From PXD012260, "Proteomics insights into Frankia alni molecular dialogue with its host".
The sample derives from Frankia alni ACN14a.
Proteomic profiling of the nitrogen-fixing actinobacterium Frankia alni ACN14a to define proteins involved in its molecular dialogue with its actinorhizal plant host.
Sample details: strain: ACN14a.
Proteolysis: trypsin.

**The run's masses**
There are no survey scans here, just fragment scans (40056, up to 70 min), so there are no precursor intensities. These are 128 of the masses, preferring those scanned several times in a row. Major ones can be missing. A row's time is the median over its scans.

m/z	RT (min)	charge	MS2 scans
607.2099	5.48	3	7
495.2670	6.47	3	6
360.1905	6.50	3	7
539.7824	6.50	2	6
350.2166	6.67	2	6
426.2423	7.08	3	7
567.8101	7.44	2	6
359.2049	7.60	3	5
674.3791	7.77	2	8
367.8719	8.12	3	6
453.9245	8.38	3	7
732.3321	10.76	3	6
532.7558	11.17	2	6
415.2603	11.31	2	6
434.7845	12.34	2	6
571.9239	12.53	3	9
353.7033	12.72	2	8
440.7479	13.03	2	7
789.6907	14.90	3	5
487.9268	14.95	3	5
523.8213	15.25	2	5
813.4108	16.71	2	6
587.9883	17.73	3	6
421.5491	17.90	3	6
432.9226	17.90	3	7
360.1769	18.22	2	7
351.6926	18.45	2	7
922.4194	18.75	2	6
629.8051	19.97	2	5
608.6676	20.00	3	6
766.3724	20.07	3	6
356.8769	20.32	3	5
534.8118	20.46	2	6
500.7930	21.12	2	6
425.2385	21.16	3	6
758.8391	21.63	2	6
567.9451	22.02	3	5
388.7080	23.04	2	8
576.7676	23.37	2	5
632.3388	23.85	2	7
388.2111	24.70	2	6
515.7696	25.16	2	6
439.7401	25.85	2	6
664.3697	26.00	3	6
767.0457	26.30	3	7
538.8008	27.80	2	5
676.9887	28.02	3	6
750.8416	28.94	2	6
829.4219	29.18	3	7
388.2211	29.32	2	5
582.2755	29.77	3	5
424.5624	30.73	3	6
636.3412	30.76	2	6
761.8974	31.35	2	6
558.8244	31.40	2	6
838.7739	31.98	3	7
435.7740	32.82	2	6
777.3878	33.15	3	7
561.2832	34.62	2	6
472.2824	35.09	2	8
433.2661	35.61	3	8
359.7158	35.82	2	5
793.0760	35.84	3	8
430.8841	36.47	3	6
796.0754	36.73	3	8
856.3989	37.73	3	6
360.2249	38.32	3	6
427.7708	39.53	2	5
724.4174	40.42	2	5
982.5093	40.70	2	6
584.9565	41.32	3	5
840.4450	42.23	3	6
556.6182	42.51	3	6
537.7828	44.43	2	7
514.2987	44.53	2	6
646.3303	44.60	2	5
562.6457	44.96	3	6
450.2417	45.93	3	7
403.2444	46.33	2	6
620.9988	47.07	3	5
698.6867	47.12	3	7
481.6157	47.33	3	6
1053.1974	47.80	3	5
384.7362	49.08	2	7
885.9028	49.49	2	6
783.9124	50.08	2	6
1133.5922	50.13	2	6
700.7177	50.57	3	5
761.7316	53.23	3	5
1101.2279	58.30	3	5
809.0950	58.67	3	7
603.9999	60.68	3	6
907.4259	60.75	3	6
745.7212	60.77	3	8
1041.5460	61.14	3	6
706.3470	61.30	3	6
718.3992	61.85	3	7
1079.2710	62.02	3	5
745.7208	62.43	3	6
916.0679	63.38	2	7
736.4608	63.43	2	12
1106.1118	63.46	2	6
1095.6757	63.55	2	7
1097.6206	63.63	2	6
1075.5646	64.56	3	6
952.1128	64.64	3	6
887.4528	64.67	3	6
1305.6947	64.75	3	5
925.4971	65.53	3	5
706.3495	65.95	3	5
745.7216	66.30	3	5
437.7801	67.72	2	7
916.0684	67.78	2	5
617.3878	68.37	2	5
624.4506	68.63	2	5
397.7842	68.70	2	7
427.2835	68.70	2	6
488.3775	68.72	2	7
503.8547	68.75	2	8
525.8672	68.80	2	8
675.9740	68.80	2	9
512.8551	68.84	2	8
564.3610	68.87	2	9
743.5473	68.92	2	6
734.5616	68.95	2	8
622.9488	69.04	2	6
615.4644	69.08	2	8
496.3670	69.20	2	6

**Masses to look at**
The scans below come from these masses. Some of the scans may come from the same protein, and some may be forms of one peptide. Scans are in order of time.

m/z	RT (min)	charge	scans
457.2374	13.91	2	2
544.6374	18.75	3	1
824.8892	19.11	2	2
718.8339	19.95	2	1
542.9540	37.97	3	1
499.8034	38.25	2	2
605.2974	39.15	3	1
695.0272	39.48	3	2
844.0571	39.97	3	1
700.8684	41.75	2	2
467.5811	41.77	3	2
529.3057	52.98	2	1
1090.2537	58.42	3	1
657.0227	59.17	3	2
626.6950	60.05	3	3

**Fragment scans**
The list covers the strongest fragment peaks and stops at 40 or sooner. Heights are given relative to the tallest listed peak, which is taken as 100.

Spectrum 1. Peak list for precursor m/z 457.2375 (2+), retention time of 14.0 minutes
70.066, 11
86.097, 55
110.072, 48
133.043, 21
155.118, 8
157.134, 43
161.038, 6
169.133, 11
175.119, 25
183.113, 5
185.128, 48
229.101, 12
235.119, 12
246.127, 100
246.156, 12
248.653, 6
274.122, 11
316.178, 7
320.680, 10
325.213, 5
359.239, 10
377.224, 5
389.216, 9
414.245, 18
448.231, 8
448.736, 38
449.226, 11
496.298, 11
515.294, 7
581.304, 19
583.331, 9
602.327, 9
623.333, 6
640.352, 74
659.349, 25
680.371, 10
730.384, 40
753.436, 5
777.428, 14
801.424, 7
Likeliest peptide: C[Carbamidomethyl]LGSHLAR [firm, 99%]
Protein: Camphor 5-monooxygenase (P450cam) (FRAAL3826, Q0RJ44)
Annotated peaks: 175.12 [y1 +R] | 246.16 [y2 +A] | 359.24 [y3 +L] | 496.30 [y4 +H] | 248.65 [y4^2] | 583.33 [y5 +S] | 640.35 [y6 +G] | 320.68 [y6^2] | 753.44 [y7 +L] | 377.22 [y7^2] | 274.12 [b2 +C[Carbamidomethyl]L] | 133.04 [a1] | 246.13 [a2] | 448.23 [parent-H2O^2] | 157.13 [LA-CO internal] | 185.13 [LA internal] | 86.10 [imm L/I] | 110.07 [imm H]

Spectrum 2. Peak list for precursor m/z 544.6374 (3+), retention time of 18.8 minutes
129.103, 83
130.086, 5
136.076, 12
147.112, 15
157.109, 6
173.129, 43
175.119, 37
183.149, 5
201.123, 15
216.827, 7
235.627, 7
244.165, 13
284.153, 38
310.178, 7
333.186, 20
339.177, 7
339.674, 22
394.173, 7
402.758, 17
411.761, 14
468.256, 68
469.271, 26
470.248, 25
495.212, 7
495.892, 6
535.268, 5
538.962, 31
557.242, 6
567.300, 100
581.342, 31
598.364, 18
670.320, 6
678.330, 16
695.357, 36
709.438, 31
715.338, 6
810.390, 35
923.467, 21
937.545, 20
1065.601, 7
Likeliest peptide: RPVDLKIDQPHSAR [firm, 99%]
Protein: Methyltransferase (FRAAL3003, Q0RLF7)
Annotated peaks: 175.12 [y1 +R] | 333.19 [y3 +SA] | 470.25 [y4 +H] | 235.63 [y4^2] | 567.30 [y5 +P] | 284.15 [y5^2] | 695.36 [y6 +Q] | 810.39 [y7 +D] | 923.47 [y8 +I] | 468.26 [b4] | 581.34 [b5 +L] | 709.44 [b6 +K] | 411.76 [b7^2 +I] | 937.55 [b8 +D] | 469.27 [b8^2] | 1065.60 [b9 +Q] | 157.11 [y1-H2O] | 678.33 [y6-NH3] | 339.18 [y6-H2O^2] | 339.67 [y6-NH3^2] | 402.76 [b7-H2O^2] | 538.96 [parent-NH3^3]

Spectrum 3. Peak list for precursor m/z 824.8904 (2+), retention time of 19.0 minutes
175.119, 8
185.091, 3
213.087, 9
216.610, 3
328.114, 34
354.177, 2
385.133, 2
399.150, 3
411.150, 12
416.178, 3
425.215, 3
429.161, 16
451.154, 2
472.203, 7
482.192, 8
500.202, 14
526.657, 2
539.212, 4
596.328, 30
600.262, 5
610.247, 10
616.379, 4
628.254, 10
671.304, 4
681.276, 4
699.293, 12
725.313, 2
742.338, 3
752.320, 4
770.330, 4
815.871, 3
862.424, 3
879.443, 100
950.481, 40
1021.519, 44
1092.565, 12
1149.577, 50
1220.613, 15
Likeliest peptide: PDDTAGAAAPADGGHGLR [firm, 99%]
Protein: Camphor 5-monooxygenase (P450cam) (FRAAL3826, Q0RJ44)
Annotated peaks: 175.12 [y1 +R] | 596.33 [y6] | 879.44 [y9 +PAD] | 950.48 [y10 +A] | 1021.52 [y11 +A] | 1092.57 [y12 +A] | 1149.58 [y13 +G] | 1220.61 [y14 +A] | 213.09 [b2 +PD] | 328.11 [b3 +D] | 429.16 [b4 +T] | 500.20 [b5 +A] | 628.25 [b7 +GA] | 699.29 [b8 +A] | 770.33 [b9 +A] | 862.42 [y9-NH3] | 411.15 [b4-H2O] | 482.19 [b5-H2O] | 539.21 [b6-H2O] | 610.25 [b7-H2O] | 752.32 [b9-H2O] | 185.09 [a2] | 472.20 [a5] | 600.26 [a7] | 671.30 [a8] | 742.34 [a9]

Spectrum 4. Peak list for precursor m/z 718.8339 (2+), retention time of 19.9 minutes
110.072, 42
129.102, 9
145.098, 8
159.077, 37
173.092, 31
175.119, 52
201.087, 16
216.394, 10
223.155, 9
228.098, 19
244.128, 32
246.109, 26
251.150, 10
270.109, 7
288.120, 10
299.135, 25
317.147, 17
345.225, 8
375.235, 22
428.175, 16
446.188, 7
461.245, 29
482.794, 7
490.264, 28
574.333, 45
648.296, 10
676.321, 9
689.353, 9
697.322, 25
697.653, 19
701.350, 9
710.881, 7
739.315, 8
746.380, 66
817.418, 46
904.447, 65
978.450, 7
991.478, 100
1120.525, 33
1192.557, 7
Likeliest peptide: TGSAESSAGDIGSAAR [firm, 99%]
Protein: Transport protein (ABC superfamily, ATP_bind) (FRAAL6509, Q0RBQ2)
Annotated peaks: 175.12 [y1 +R] | 461.25 [y5] | 574.33 [y6 +I] | 689.35 [y7 +D] | 746.38 [y8 +G] | 817.42 [y9 +A] | 904.45 [y10 +S] | 991.48 [y11 +S] | 1120.53 [y12 +E] | 159.08 [b2 +TG] | 246.11 [b3 +S] | 317.15 [b4 +A] | 446.19 [b5 +E] | 228.10 [b3-H2O] | 299.14 [b4-H2O] | 428.18 [b5-H2O] | 173.09 [AE-CO internal] | 201.09 [AE internal] | 270.11 [SAE-H2O internal] | 288.12 [SAE internal]

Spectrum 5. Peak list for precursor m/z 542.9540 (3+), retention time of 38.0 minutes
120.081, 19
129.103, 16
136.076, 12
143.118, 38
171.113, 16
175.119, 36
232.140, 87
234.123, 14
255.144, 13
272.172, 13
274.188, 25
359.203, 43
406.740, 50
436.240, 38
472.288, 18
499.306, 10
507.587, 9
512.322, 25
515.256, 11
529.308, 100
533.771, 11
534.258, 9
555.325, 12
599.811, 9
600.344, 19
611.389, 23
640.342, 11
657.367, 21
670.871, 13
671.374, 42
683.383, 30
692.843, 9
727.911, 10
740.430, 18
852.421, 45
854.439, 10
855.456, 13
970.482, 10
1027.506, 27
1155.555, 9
Likeliest peptide: IRIEVEDDGAGLSPR [firm, 99%]
Protein: histidine kinase (FRAAL5907, Q0RDD7)
Annotated peaks: 175.12 [y1 +R] | 272.17 [y2 +P] | 359.20 [y3 +S] | 472.29 [y4 +L] | 529.31 [y5 +G] | 600.34 [y6 +A] | 657.37 [y7 +G] | 512.32 [b4] | 611.39 [b5 +V] | 740.43 [b6 +E] | 855.46 [b7 +D] | 970.48 [b8 +D] | 1027.51 [b9 +G] | 1155.56 [b11 +AG] | 255.14 [y2-NH3] | 640.34 [y7-NH3] | 143.12 [GL-CO internal] | 171.11 [GL internal]

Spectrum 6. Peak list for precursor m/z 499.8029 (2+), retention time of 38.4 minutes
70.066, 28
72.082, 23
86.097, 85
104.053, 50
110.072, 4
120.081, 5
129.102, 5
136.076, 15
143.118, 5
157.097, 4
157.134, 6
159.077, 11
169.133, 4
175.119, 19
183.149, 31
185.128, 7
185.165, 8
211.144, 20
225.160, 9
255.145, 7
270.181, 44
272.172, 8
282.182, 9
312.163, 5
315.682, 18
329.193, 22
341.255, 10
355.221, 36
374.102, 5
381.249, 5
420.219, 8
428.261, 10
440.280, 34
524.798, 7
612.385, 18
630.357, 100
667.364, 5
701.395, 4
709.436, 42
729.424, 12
Likeliest peptide: VGIVPITGSR [firm, 99%]
Protein: histidine kinase (FRAAL5907, Q0RDD7)
Annotated peaks: 175.12 [y1 +R] | 420.22 [y4 +TGS] | 630.36 [y6 +PI] | 315.68 [y6^2] | 729.42 [y7 +V] | 157.10 [b2 +VG] | 270.18 [b3 +I] | 129.10 [a2] | 183.15 [PI-CO internal] | 211.14 [PI internal] | 70.07 [imm P] | 72.08 [imm V] | 86.10 [imm L/I]
Apparently also in the isolation window: TGMPLAVPGR (2+, m/z 499.78): 159.08 [b2] | 329.19 [y3] | 428.26 [y4] | 612.39 [y6] | 709.44 [y7]

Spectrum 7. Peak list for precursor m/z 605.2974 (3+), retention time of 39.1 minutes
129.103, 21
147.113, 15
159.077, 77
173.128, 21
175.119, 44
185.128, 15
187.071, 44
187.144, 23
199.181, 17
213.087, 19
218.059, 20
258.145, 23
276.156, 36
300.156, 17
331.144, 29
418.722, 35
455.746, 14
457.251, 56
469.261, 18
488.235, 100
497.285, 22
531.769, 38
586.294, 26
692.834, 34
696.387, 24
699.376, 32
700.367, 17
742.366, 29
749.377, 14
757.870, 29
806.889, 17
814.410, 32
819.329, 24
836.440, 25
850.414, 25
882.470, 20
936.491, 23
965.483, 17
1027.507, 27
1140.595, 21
Likeliest peptide: DALIRPESLTDDPDEK [good, 90%]
Protein: Camphor 5-monooxygenase (P450cam) (FRAAL3826, Q0RJ44)
Annotated peaks: 147.11 [y1 +K] | 276.16 [y2 +E] | 488.24 [y4 +PD] | 819.33 [y7 +TDD] | 757.87 [y13^2] | 814.41 [y14^2 +L] | 187.07 [b2 +DA] | 300.16 [b3 +L] | 882.47 [b8] | 129.10 [y1-H2O] | 258.15 [y2-H2O] | 159.08 [a2]

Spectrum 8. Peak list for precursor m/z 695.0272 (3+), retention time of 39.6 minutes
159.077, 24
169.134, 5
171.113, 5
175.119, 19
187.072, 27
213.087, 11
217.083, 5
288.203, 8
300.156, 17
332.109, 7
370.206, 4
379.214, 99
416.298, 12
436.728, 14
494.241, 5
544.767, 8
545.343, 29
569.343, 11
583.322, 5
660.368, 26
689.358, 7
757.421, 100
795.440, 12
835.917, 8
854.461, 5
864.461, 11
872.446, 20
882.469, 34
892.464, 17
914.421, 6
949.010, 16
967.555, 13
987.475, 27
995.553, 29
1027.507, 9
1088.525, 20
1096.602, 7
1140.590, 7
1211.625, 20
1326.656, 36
Against scan 7, the neutral mass is about 269.19 Da heavier. Shared peaks include that scan's b2, b3 and b8. Moved by the same mass, divided by the ion's charge: scan 7's y1 to 416.30 (y3 here), y2 to 545.34 (y4 here), y4 to 757.42 (y6 here), y7 to 1088.53 (y9 here), y13^2 to 892.46 (y15^2 here).
Likeliest peptide: DALIRPESLTDDPDEKLR [firm, 99%]
Protein: Camphor 5-monooxygenase (P450cam) (FRAAL3826, Q0RJ44)
Annotated peaks: 175.12 [y1 +R] | 288.20 [y2 +L] | 416.30 [y3 +K] | 545.34 [y4 +E] | 660.37 [y5 +D] | 757.42 [y6 +P] | 379.21 [y6^2] | 872.45 [y7 +D] | 436.73 [y7^2] | 987.48 [y8 +D] | 494.24 [y8^2] | 1088.53 [y9 +T] | 544.77 [y9^2] | 835.92 [y14^2] | 892.46 [y15^2 +I] | 949.01 [y16^2 +L] | 187.07 [b2 +DA] | 300.16 [b3 +L] | 569.34 [b5 +IR] | 795.44 [b7 +PE] | 882.47 [b8 +S] | 995.55 [b9 +L] | 1096.60 [b10 +T] | 1211.63 [b11 +D] | 1326.66 [b12 +D] | 370.21 [y6-H2O^2] | 864.46 [b8-H2O] | 159.08 [a2] | 967.56 [a9] | 689.36 [parent-NH3^3] | 213.09 [DP internal] | 217.08 [ES internal] | 332.11 [TDD internal]

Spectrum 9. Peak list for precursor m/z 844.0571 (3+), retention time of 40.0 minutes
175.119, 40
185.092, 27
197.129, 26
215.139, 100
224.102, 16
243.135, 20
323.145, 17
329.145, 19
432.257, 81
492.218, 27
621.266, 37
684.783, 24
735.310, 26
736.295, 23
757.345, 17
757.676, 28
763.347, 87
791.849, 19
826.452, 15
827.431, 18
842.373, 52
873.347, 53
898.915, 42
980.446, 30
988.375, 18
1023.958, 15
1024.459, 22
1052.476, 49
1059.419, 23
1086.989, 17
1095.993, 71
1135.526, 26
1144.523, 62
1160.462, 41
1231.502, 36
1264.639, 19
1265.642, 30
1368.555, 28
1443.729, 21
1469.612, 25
Likeliest peptide: ELPSGSYLTLTHATADHDEGMER [firm, 99%]
Protein: Methyltransferase (FRAAL3003, Q0RLF7)
Annotated peaks: 175.12 [y1 +R] | 492.22 [y4 +GME] | 621.27 [y5 +E] | 736.30 [y6 +D] | 873.35 [y7 +H] | 988.38 [y8 +D] | 1059.42 [y9 +A] | 1160.46 [y10 +T] | 1231.50 [y11 +A] | 1368.56 [y12 +H] | 684.78 [y12^2] | 1469.61 [y13 +T] | 735.31 [y13^2] | 791.85 [y14^2 +L] | 842.37 [y15^2 +T] | 898.92 [y16^2 +L] | 980.45 [y17^2 +Y] | 1023.96 [y18^2 +S] | 1052.48 [y19^2 +G] | 1095.99 [y20^2 +S] | 1144.52 [y21^2 +P] | 763.35 [y21^3] | 243.14 [b2 +EL] | 1086.99 [y20-H2O^2] | 1135.53 [y21-H2O^2] | 215.14 [a2] | 185.09 [PS internal] | 329.15 [PSGS internal] | 1024.46 [y18^2 isotope]

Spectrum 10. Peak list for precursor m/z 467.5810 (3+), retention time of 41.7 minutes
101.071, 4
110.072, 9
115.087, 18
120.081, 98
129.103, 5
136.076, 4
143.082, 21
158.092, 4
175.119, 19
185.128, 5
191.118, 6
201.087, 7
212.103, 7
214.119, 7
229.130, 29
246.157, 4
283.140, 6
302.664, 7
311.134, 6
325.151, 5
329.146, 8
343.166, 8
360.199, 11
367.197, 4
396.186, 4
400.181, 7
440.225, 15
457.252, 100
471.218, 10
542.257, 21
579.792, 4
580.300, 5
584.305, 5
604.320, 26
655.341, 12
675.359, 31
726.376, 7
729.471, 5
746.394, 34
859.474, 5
Likeliest peptide: AAAEQALAAFPNAR [firm, 99%]
Protein: Methyltransferase (FRAAL3003, Q0RLF7)
Annotated peaks: 175.12 [y1 +R] | 246.16 [y2 +A] | 360.20 [y3 +N] | 457.25 [y4 +P] | 229.13 [y4^2] | 604.32 [y5 +F] | 302.66 [y5^2] | 675.36 [y6 +A] | 746.39 [y7 +A] | 859.47 [y8 +L] | 143.08 [b2 +AA] | 214.12 [b3 +A] | 471.22 [b5 +EQ] | 542.26 [b6 +A] | 655.34 [b7 +L] | 726.38 [b8 +A] | 158.09 [y1-NH3] | 440.23 [y4-NH3] | 325.15 [b4-H2O] | 115.09 [a2] | 185.13 [AL internal] | 201.09 [AE internal] | 212.10 [PN internal] | 283.14 [PNA internal] | 311.13 [AEQ-H2O internal] | 329.15 [AEQ internal] | 400.18 [AAEQ internal] | 101.07 [imm Q] | 120.08 [imm F]

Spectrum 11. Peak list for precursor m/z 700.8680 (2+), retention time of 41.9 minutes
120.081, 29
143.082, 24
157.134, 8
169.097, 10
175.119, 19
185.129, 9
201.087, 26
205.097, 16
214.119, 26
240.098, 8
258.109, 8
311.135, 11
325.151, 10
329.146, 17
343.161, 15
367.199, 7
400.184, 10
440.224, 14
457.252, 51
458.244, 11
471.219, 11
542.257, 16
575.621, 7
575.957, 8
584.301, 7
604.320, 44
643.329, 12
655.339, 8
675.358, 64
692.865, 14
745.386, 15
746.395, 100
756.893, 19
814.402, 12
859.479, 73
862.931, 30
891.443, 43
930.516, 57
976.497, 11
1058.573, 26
Same neutral mass as scan 10, at another charge and at about the same time. Shared peaks include scan 10's b6, b7, y1, y4, y5, y6, y7 and y8.
Likeliest peptide: AAAEQALAAFPNAR [firm, 99%]
Protein: Methyltransferase (FRAAL3003, Q0RLF7)
Annotated peaks: 175.12 [y1 +R] | 457.25 [y4 +PNA] | 604.32 [y5 +F] | 675.36 [y6 +A] | 746.40 [y7 +A] | 859.48 [y8 +L] | 930.52 [y9 +A] | 1058.57 [y10 +Q] | 143.08 [b2 +AA] | 214.12 [b3 +A] | 343.16 [b4 +E] | 471.22 [b5 +Q] | 542.26 [b6 +A] | 655.34 [b7 +L] | 440.22 [y4-NH3] | 325.15 [b4-H2O] | 157.13 [AL-CO internal] | 185.13 [AL internal] | 201.09 [AE internal] | 240.10 [EQ-H2O internal] | 258.11 [EQ internal] | 311.14 [AEQ-H2O internal] | 329.15 [AEQ internal] | 400.18 [AAEQ internal] | 120.08 [imm F]

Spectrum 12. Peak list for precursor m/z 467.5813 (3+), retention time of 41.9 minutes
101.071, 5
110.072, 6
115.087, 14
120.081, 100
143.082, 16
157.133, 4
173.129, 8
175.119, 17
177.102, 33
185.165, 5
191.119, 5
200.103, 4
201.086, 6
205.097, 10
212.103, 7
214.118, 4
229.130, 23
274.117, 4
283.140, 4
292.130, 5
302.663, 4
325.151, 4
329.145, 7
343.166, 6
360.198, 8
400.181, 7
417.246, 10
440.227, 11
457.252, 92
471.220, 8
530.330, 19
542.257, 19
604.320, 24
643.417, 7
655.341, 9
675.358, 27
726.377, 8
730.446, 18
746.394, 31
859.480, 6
The same neutral mass as scan 11, in a different charge state and at about the same time. The peaks in common include scan 11's b6, b7, y1, y4, y5, y6, y7 and y8.
Likeliest peptide: AAAEQALAAFPNAR [firm, 99%]
Protein: Methyltransferase (FRAAL3003, Q0RLF7)
Annotated peaks: 175.12 [y1 +R] | 360.20 [y3 +NA] | 457.25 [y4 +P] | 229.13 [y4^2] | 604.32 [y5 +F] | 302.66 [y5^2] | 675.36 [y6 +A] | 746.39 [y7 +A] | 859.48 [y8 +L] | 143.08 [b2 +AA] | 214.12 [b3 +A] | 471.22 [b5 +EQ] | 542.26 [b6 +A] | 655.34 [b7 +L] | 726.38 [b8 +A] | 440.23 [y4-NH3] | 325.15 [b4-H2O] | 115.09 [a2] | 200.10 [QA internal] | 201.09 [AE internal] | 212.10 [PN internal] | 283.14 [PNA internal] | 329.15 [AEQ internal] | 400.18 [AAEQ internal] | 101.07 [imm Q] | 120.08 [imm F]

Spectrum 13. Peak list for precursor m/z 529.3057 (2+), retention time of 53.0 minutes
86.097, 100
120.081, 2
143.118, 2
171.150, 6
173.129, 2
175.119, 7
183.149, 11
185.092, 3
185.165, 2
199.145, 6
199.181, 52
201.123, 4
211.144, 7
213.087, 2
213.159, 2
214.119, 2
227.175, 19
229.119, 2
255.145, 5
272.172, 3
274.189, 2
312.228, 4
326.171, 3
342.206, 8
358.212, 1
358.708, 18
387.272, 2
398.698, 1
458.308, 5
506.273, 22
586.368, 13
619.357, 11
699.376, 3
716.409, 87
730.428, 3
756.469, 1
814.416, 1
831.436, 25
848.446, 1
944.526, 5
Likeliest peptide: ILDPLFSPR [firm, 99%]
Protein: Camphor 5-monooxygenase (P450cam) (FRAAL3826, Q0RJ44)
Annotated peaks: 175.12 [y1 +R] | 272.17 [y2 +P] | 506.27 [y4 +FS] | 619.36 [y5 +L] | 716.41 [y6 +P] | 358.71 [y6^2] | 831.44 [y7 +D] | 944.53 [y8 +L] | 227.18 [b2 +IL] | 342.21 [b3 +D] | 255.15 [y2-NH3] | 699.38 [y6-NH3] | 814.42 [y7-NH3] | 199.18 [a2] | 183.15 [PL-CO internal] | 185.09 [SP internal] | 201.12 [LD-CO internal] | 211.14 [PL internal] | 213.09 [DP internal] | 229.12 [LD internal] | 326.17 [LDP internal] | 358.21 [PLF internal] | 86.10 [imm L/I] | 120.08 [imm F]

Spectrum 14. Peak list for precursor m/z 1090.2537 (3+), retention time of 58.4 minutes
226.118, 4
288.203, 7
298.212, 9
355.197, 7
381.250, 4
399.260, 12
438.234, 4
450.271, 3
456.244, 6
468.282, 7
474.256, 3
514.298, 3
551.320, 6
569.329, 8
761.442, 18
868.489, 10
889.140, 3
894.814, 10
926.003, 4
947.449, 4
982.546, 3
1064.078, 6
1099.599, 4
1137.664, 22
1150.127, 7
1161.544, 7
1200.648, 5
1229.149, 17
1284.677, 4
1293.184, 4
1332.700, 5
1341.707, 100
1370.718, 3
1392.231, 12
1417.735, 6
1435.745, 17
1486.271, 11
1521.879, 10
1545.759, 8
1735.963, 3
Likeliest peptide: ALLTSTPQGTTAYLDVDLRDPASILAAPELR [firm, 99%]
Protein: Methyltransferase (FRAAL3003, Q0RLF7)
Annotated peaks: 288.20 [y2 +LR] | 514.30 [y4 +PE] | 1137.66 [y11] | 569.33 [y11^2] | 1521.88 [y14 +LRD] | 761.44 [y14^2] | 1735.96 [y16 +VD] | 868.49 [y16^2] | 926.00 [y17^2 +D] | 982.55 [y18^2 +L] | 1064.08 [y19^2 +Y] | 1099.60 [y20^2 +A] | 1150.13 [y21^2 +T] | 1200.65 [y22^2 +T] | 1229.15 [y23^2 +G] | 1293.18 [y24^2 +Q] | 1341.71 [y25^2 +P] | 1392.23 [y26^2 +T] | 1435.75 [y27^2 +S] | 1486.27 [y28^2 +T] | 298.21 [b3 +ALL] | 399.26 [b4 +T] | 1284.68 [y24-NH3^2] | 1332.70 [y25-H2O^2] | 381.25 [b4-H2O] | 468.28 [b5-H2O] | 226.12 [PQ internal]

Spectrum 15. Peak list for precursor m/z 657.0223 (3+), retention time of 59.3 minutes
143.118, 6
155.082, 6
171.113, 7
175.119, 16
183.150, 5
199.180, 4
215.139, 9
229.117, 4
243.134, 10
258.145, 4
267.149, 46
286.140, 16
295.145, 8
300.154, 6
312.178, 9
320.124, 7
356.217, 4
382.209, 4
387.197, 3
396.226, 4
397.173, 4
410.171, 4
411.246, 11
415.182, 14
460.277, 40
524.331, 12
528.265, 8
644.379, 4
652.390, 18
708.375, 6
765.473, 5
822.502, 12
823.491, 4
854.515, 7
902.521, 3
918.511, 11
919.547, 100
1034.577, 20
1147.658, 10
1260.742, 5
Likeliest peptide: FFDGLELLDPGLQIVHR [firm, 99%]
Protein: Methyltransferase (FRAAL3003, Q0RLF7)
Annotated peaks: 175.12 [y1 +R] | 312.18 [y2 +H] | 411.25 [y3 +V] | 524.33 [y4 +I] | 652.39 [y5 +Q] | 765.47 [y6 +L] | 822.50 [y7 +G] | 919.55 [y8 +P] | 460.28 [y8^2] | 1034.58 [y9 +D] | 1147.66 [y10 +L] | 1260.74 [y11 +L] | 295.15 [b2 +FF] | 410.17 [b3 +D] | 902.52 [y8-NH3] | 267.15 [a2] | 143.12 [GL-CO internal] | 155.08 [PG internal] | 171.11 [GL internal] | 215.14 [LE-CO internal] | 229.12 [LD internal] | 243.13 [LE internal] | 286.14 [DGL internal] | 300.15 [GLE internal] | 320.12 [FDG internal] | 356.22 [LEL internal] | 396.23 [PGLQ internal] | 415.18 [DGLE internal]

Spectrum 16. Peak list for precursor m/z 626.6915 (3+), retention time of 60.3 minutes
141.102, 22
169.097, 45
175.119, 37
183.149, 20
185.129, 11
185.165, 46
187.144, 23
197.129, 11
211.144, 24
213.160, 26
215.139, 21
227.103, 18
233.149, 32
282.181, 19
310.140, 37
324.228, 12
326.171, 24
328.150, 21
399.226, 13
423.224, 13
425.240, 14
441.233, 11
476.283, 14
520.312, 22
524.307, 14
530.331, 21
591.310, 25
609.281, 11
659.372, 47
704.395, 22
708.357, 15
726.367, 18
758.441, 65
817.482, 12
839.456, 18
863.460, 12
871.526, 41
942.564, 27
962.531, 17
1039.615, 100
Likeliest peptide: IVADPETIPAIVEELLR [firm, 99%]
Protein: Camphor 5-monooxygenase (P450cam) (FRAAL3826, Q0RJ44)
Annotated peaks: 175.12 [y1 +R] | 530.33 [y4 +ELL] | 659.37 [y5 +E] | 758.44 [y6 +V] | 871.53 [y7 +I] | 942.56 [y8 +A] | 1039.62 [y9 +P] | 520.31 [y9^2] | 213.16 [b2 +IV] | 399.23 [b4 +AD] | 726.37 [b7 +PET] | 839.46 [b8 +I] | 708.36 [b7-H2O] | 185.17 [a2] | 141.10 [PA-CO internal] | 169.10 [PA internal] | 183.15 [IP-CO internal] | 185.13 [AI internal] | 187.14 [TI-CO internal] | 197.13 [TI-H2O internal] | 211.14 [IP internal] | 215.14 [TI internal] | 227.10 [PE internal] | 282.18 [IPA internal] | 310.14 [PET-H2O internal] | 328.15 [PET internal] | 441.23 [PETI internal]
Apparently also in the isolation window: LVELGHDVVVLLDSITR (3+, m/z 626.70): 476.28 [y4] | 591.31 [y5] | 704.40 [y6] | 817.48 [y7] | 863.46 [b8] | 962.53 [b9]

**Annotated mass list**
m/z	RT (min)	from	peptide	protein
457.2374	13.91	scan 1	C[Carbamidomethyl]LGSHLAR	Camphor 5-monooxygenase (P450cam) (Q0RJ44)
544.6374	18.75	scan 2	RPVDLKIDQPHSAR	Methyltransferase (Q0RLF7)
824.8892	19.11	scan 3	PDDTAGAAAPADGGHGLR	Camphor 5-monooxygenase (P450cam) (Q0RJ44)
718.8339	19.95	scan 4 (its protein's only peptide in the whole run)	TGSAESSAGDIGSAAR	Transport protein (ABC superfamily, ATP_bind) (Q0RBQ2) (rests on one peptide)
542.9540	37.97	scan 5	IRIEVEDDGAGLSPR	histidine kinase (Q0RDD7)
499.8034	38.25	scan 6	VGIVPITGSR	histidine kinase (Q0RDD7)
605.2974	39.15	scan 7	DALIRPESLTDDPDEK	Camphor 5-monooxygenase (P450cam) (Q0RJ44)
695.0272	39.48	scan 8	DALIRPESLTDDPDEKLR	Camphor 5-monooxygenase (P450cam) (Q0RJ44)
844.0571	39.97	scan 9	ELPSGSYLTLTHATADHDEGMER	Methyltransferase (Q0RLF7)
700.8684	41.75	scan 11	AAAEQALAAFPNAR	Methyltransferase (Q0RLF7)
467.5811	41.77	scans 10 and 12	AAAEQALAAFPNAR	Methyltransferase (Q0RLF7)
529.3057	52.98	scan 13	ILDPLFSPR	Camphor 5-monooxygenase (P450cam) (Q0RJ44)
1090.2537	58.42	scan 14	ALLTSTPQGTTAYLDVDLRDPASILAAPELR	Methyltransferase (Q0RLF7)
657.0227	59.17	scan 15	FFDGLELLDPGLQIVHR	Methyltransferase (Q0RLF7)
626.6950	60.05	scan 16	IVADPETIPAIVEELLR	Camphor 5-monooxygenase (P450cam) (Q0RJ44)

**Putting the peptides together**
- Scans 1, 3, 7, 8, 13 and 16: 6 peptides of Camphor 5-monooxygenase (P450cam) (FRAAL3826, Q0RJ44). These scans cover residues 2-19, 107-115, 175-192, 275-291 and 359-366 of its 415 residues.
- Scans 2, 9, 10, 11, 12, 14 and 15: 5 peptides of Methyltransferase (FRAAL3003, Q0RLF7). These scans cover residues 28-41, 58-71, 138-168, 204-226 and 249-265 of its 291 residues.
- Scans 5 and 6: 2 peptides of histidine kinase (FRAAL5907, Q0RDD7). These scans cover residues 261-285 of its 589 residues.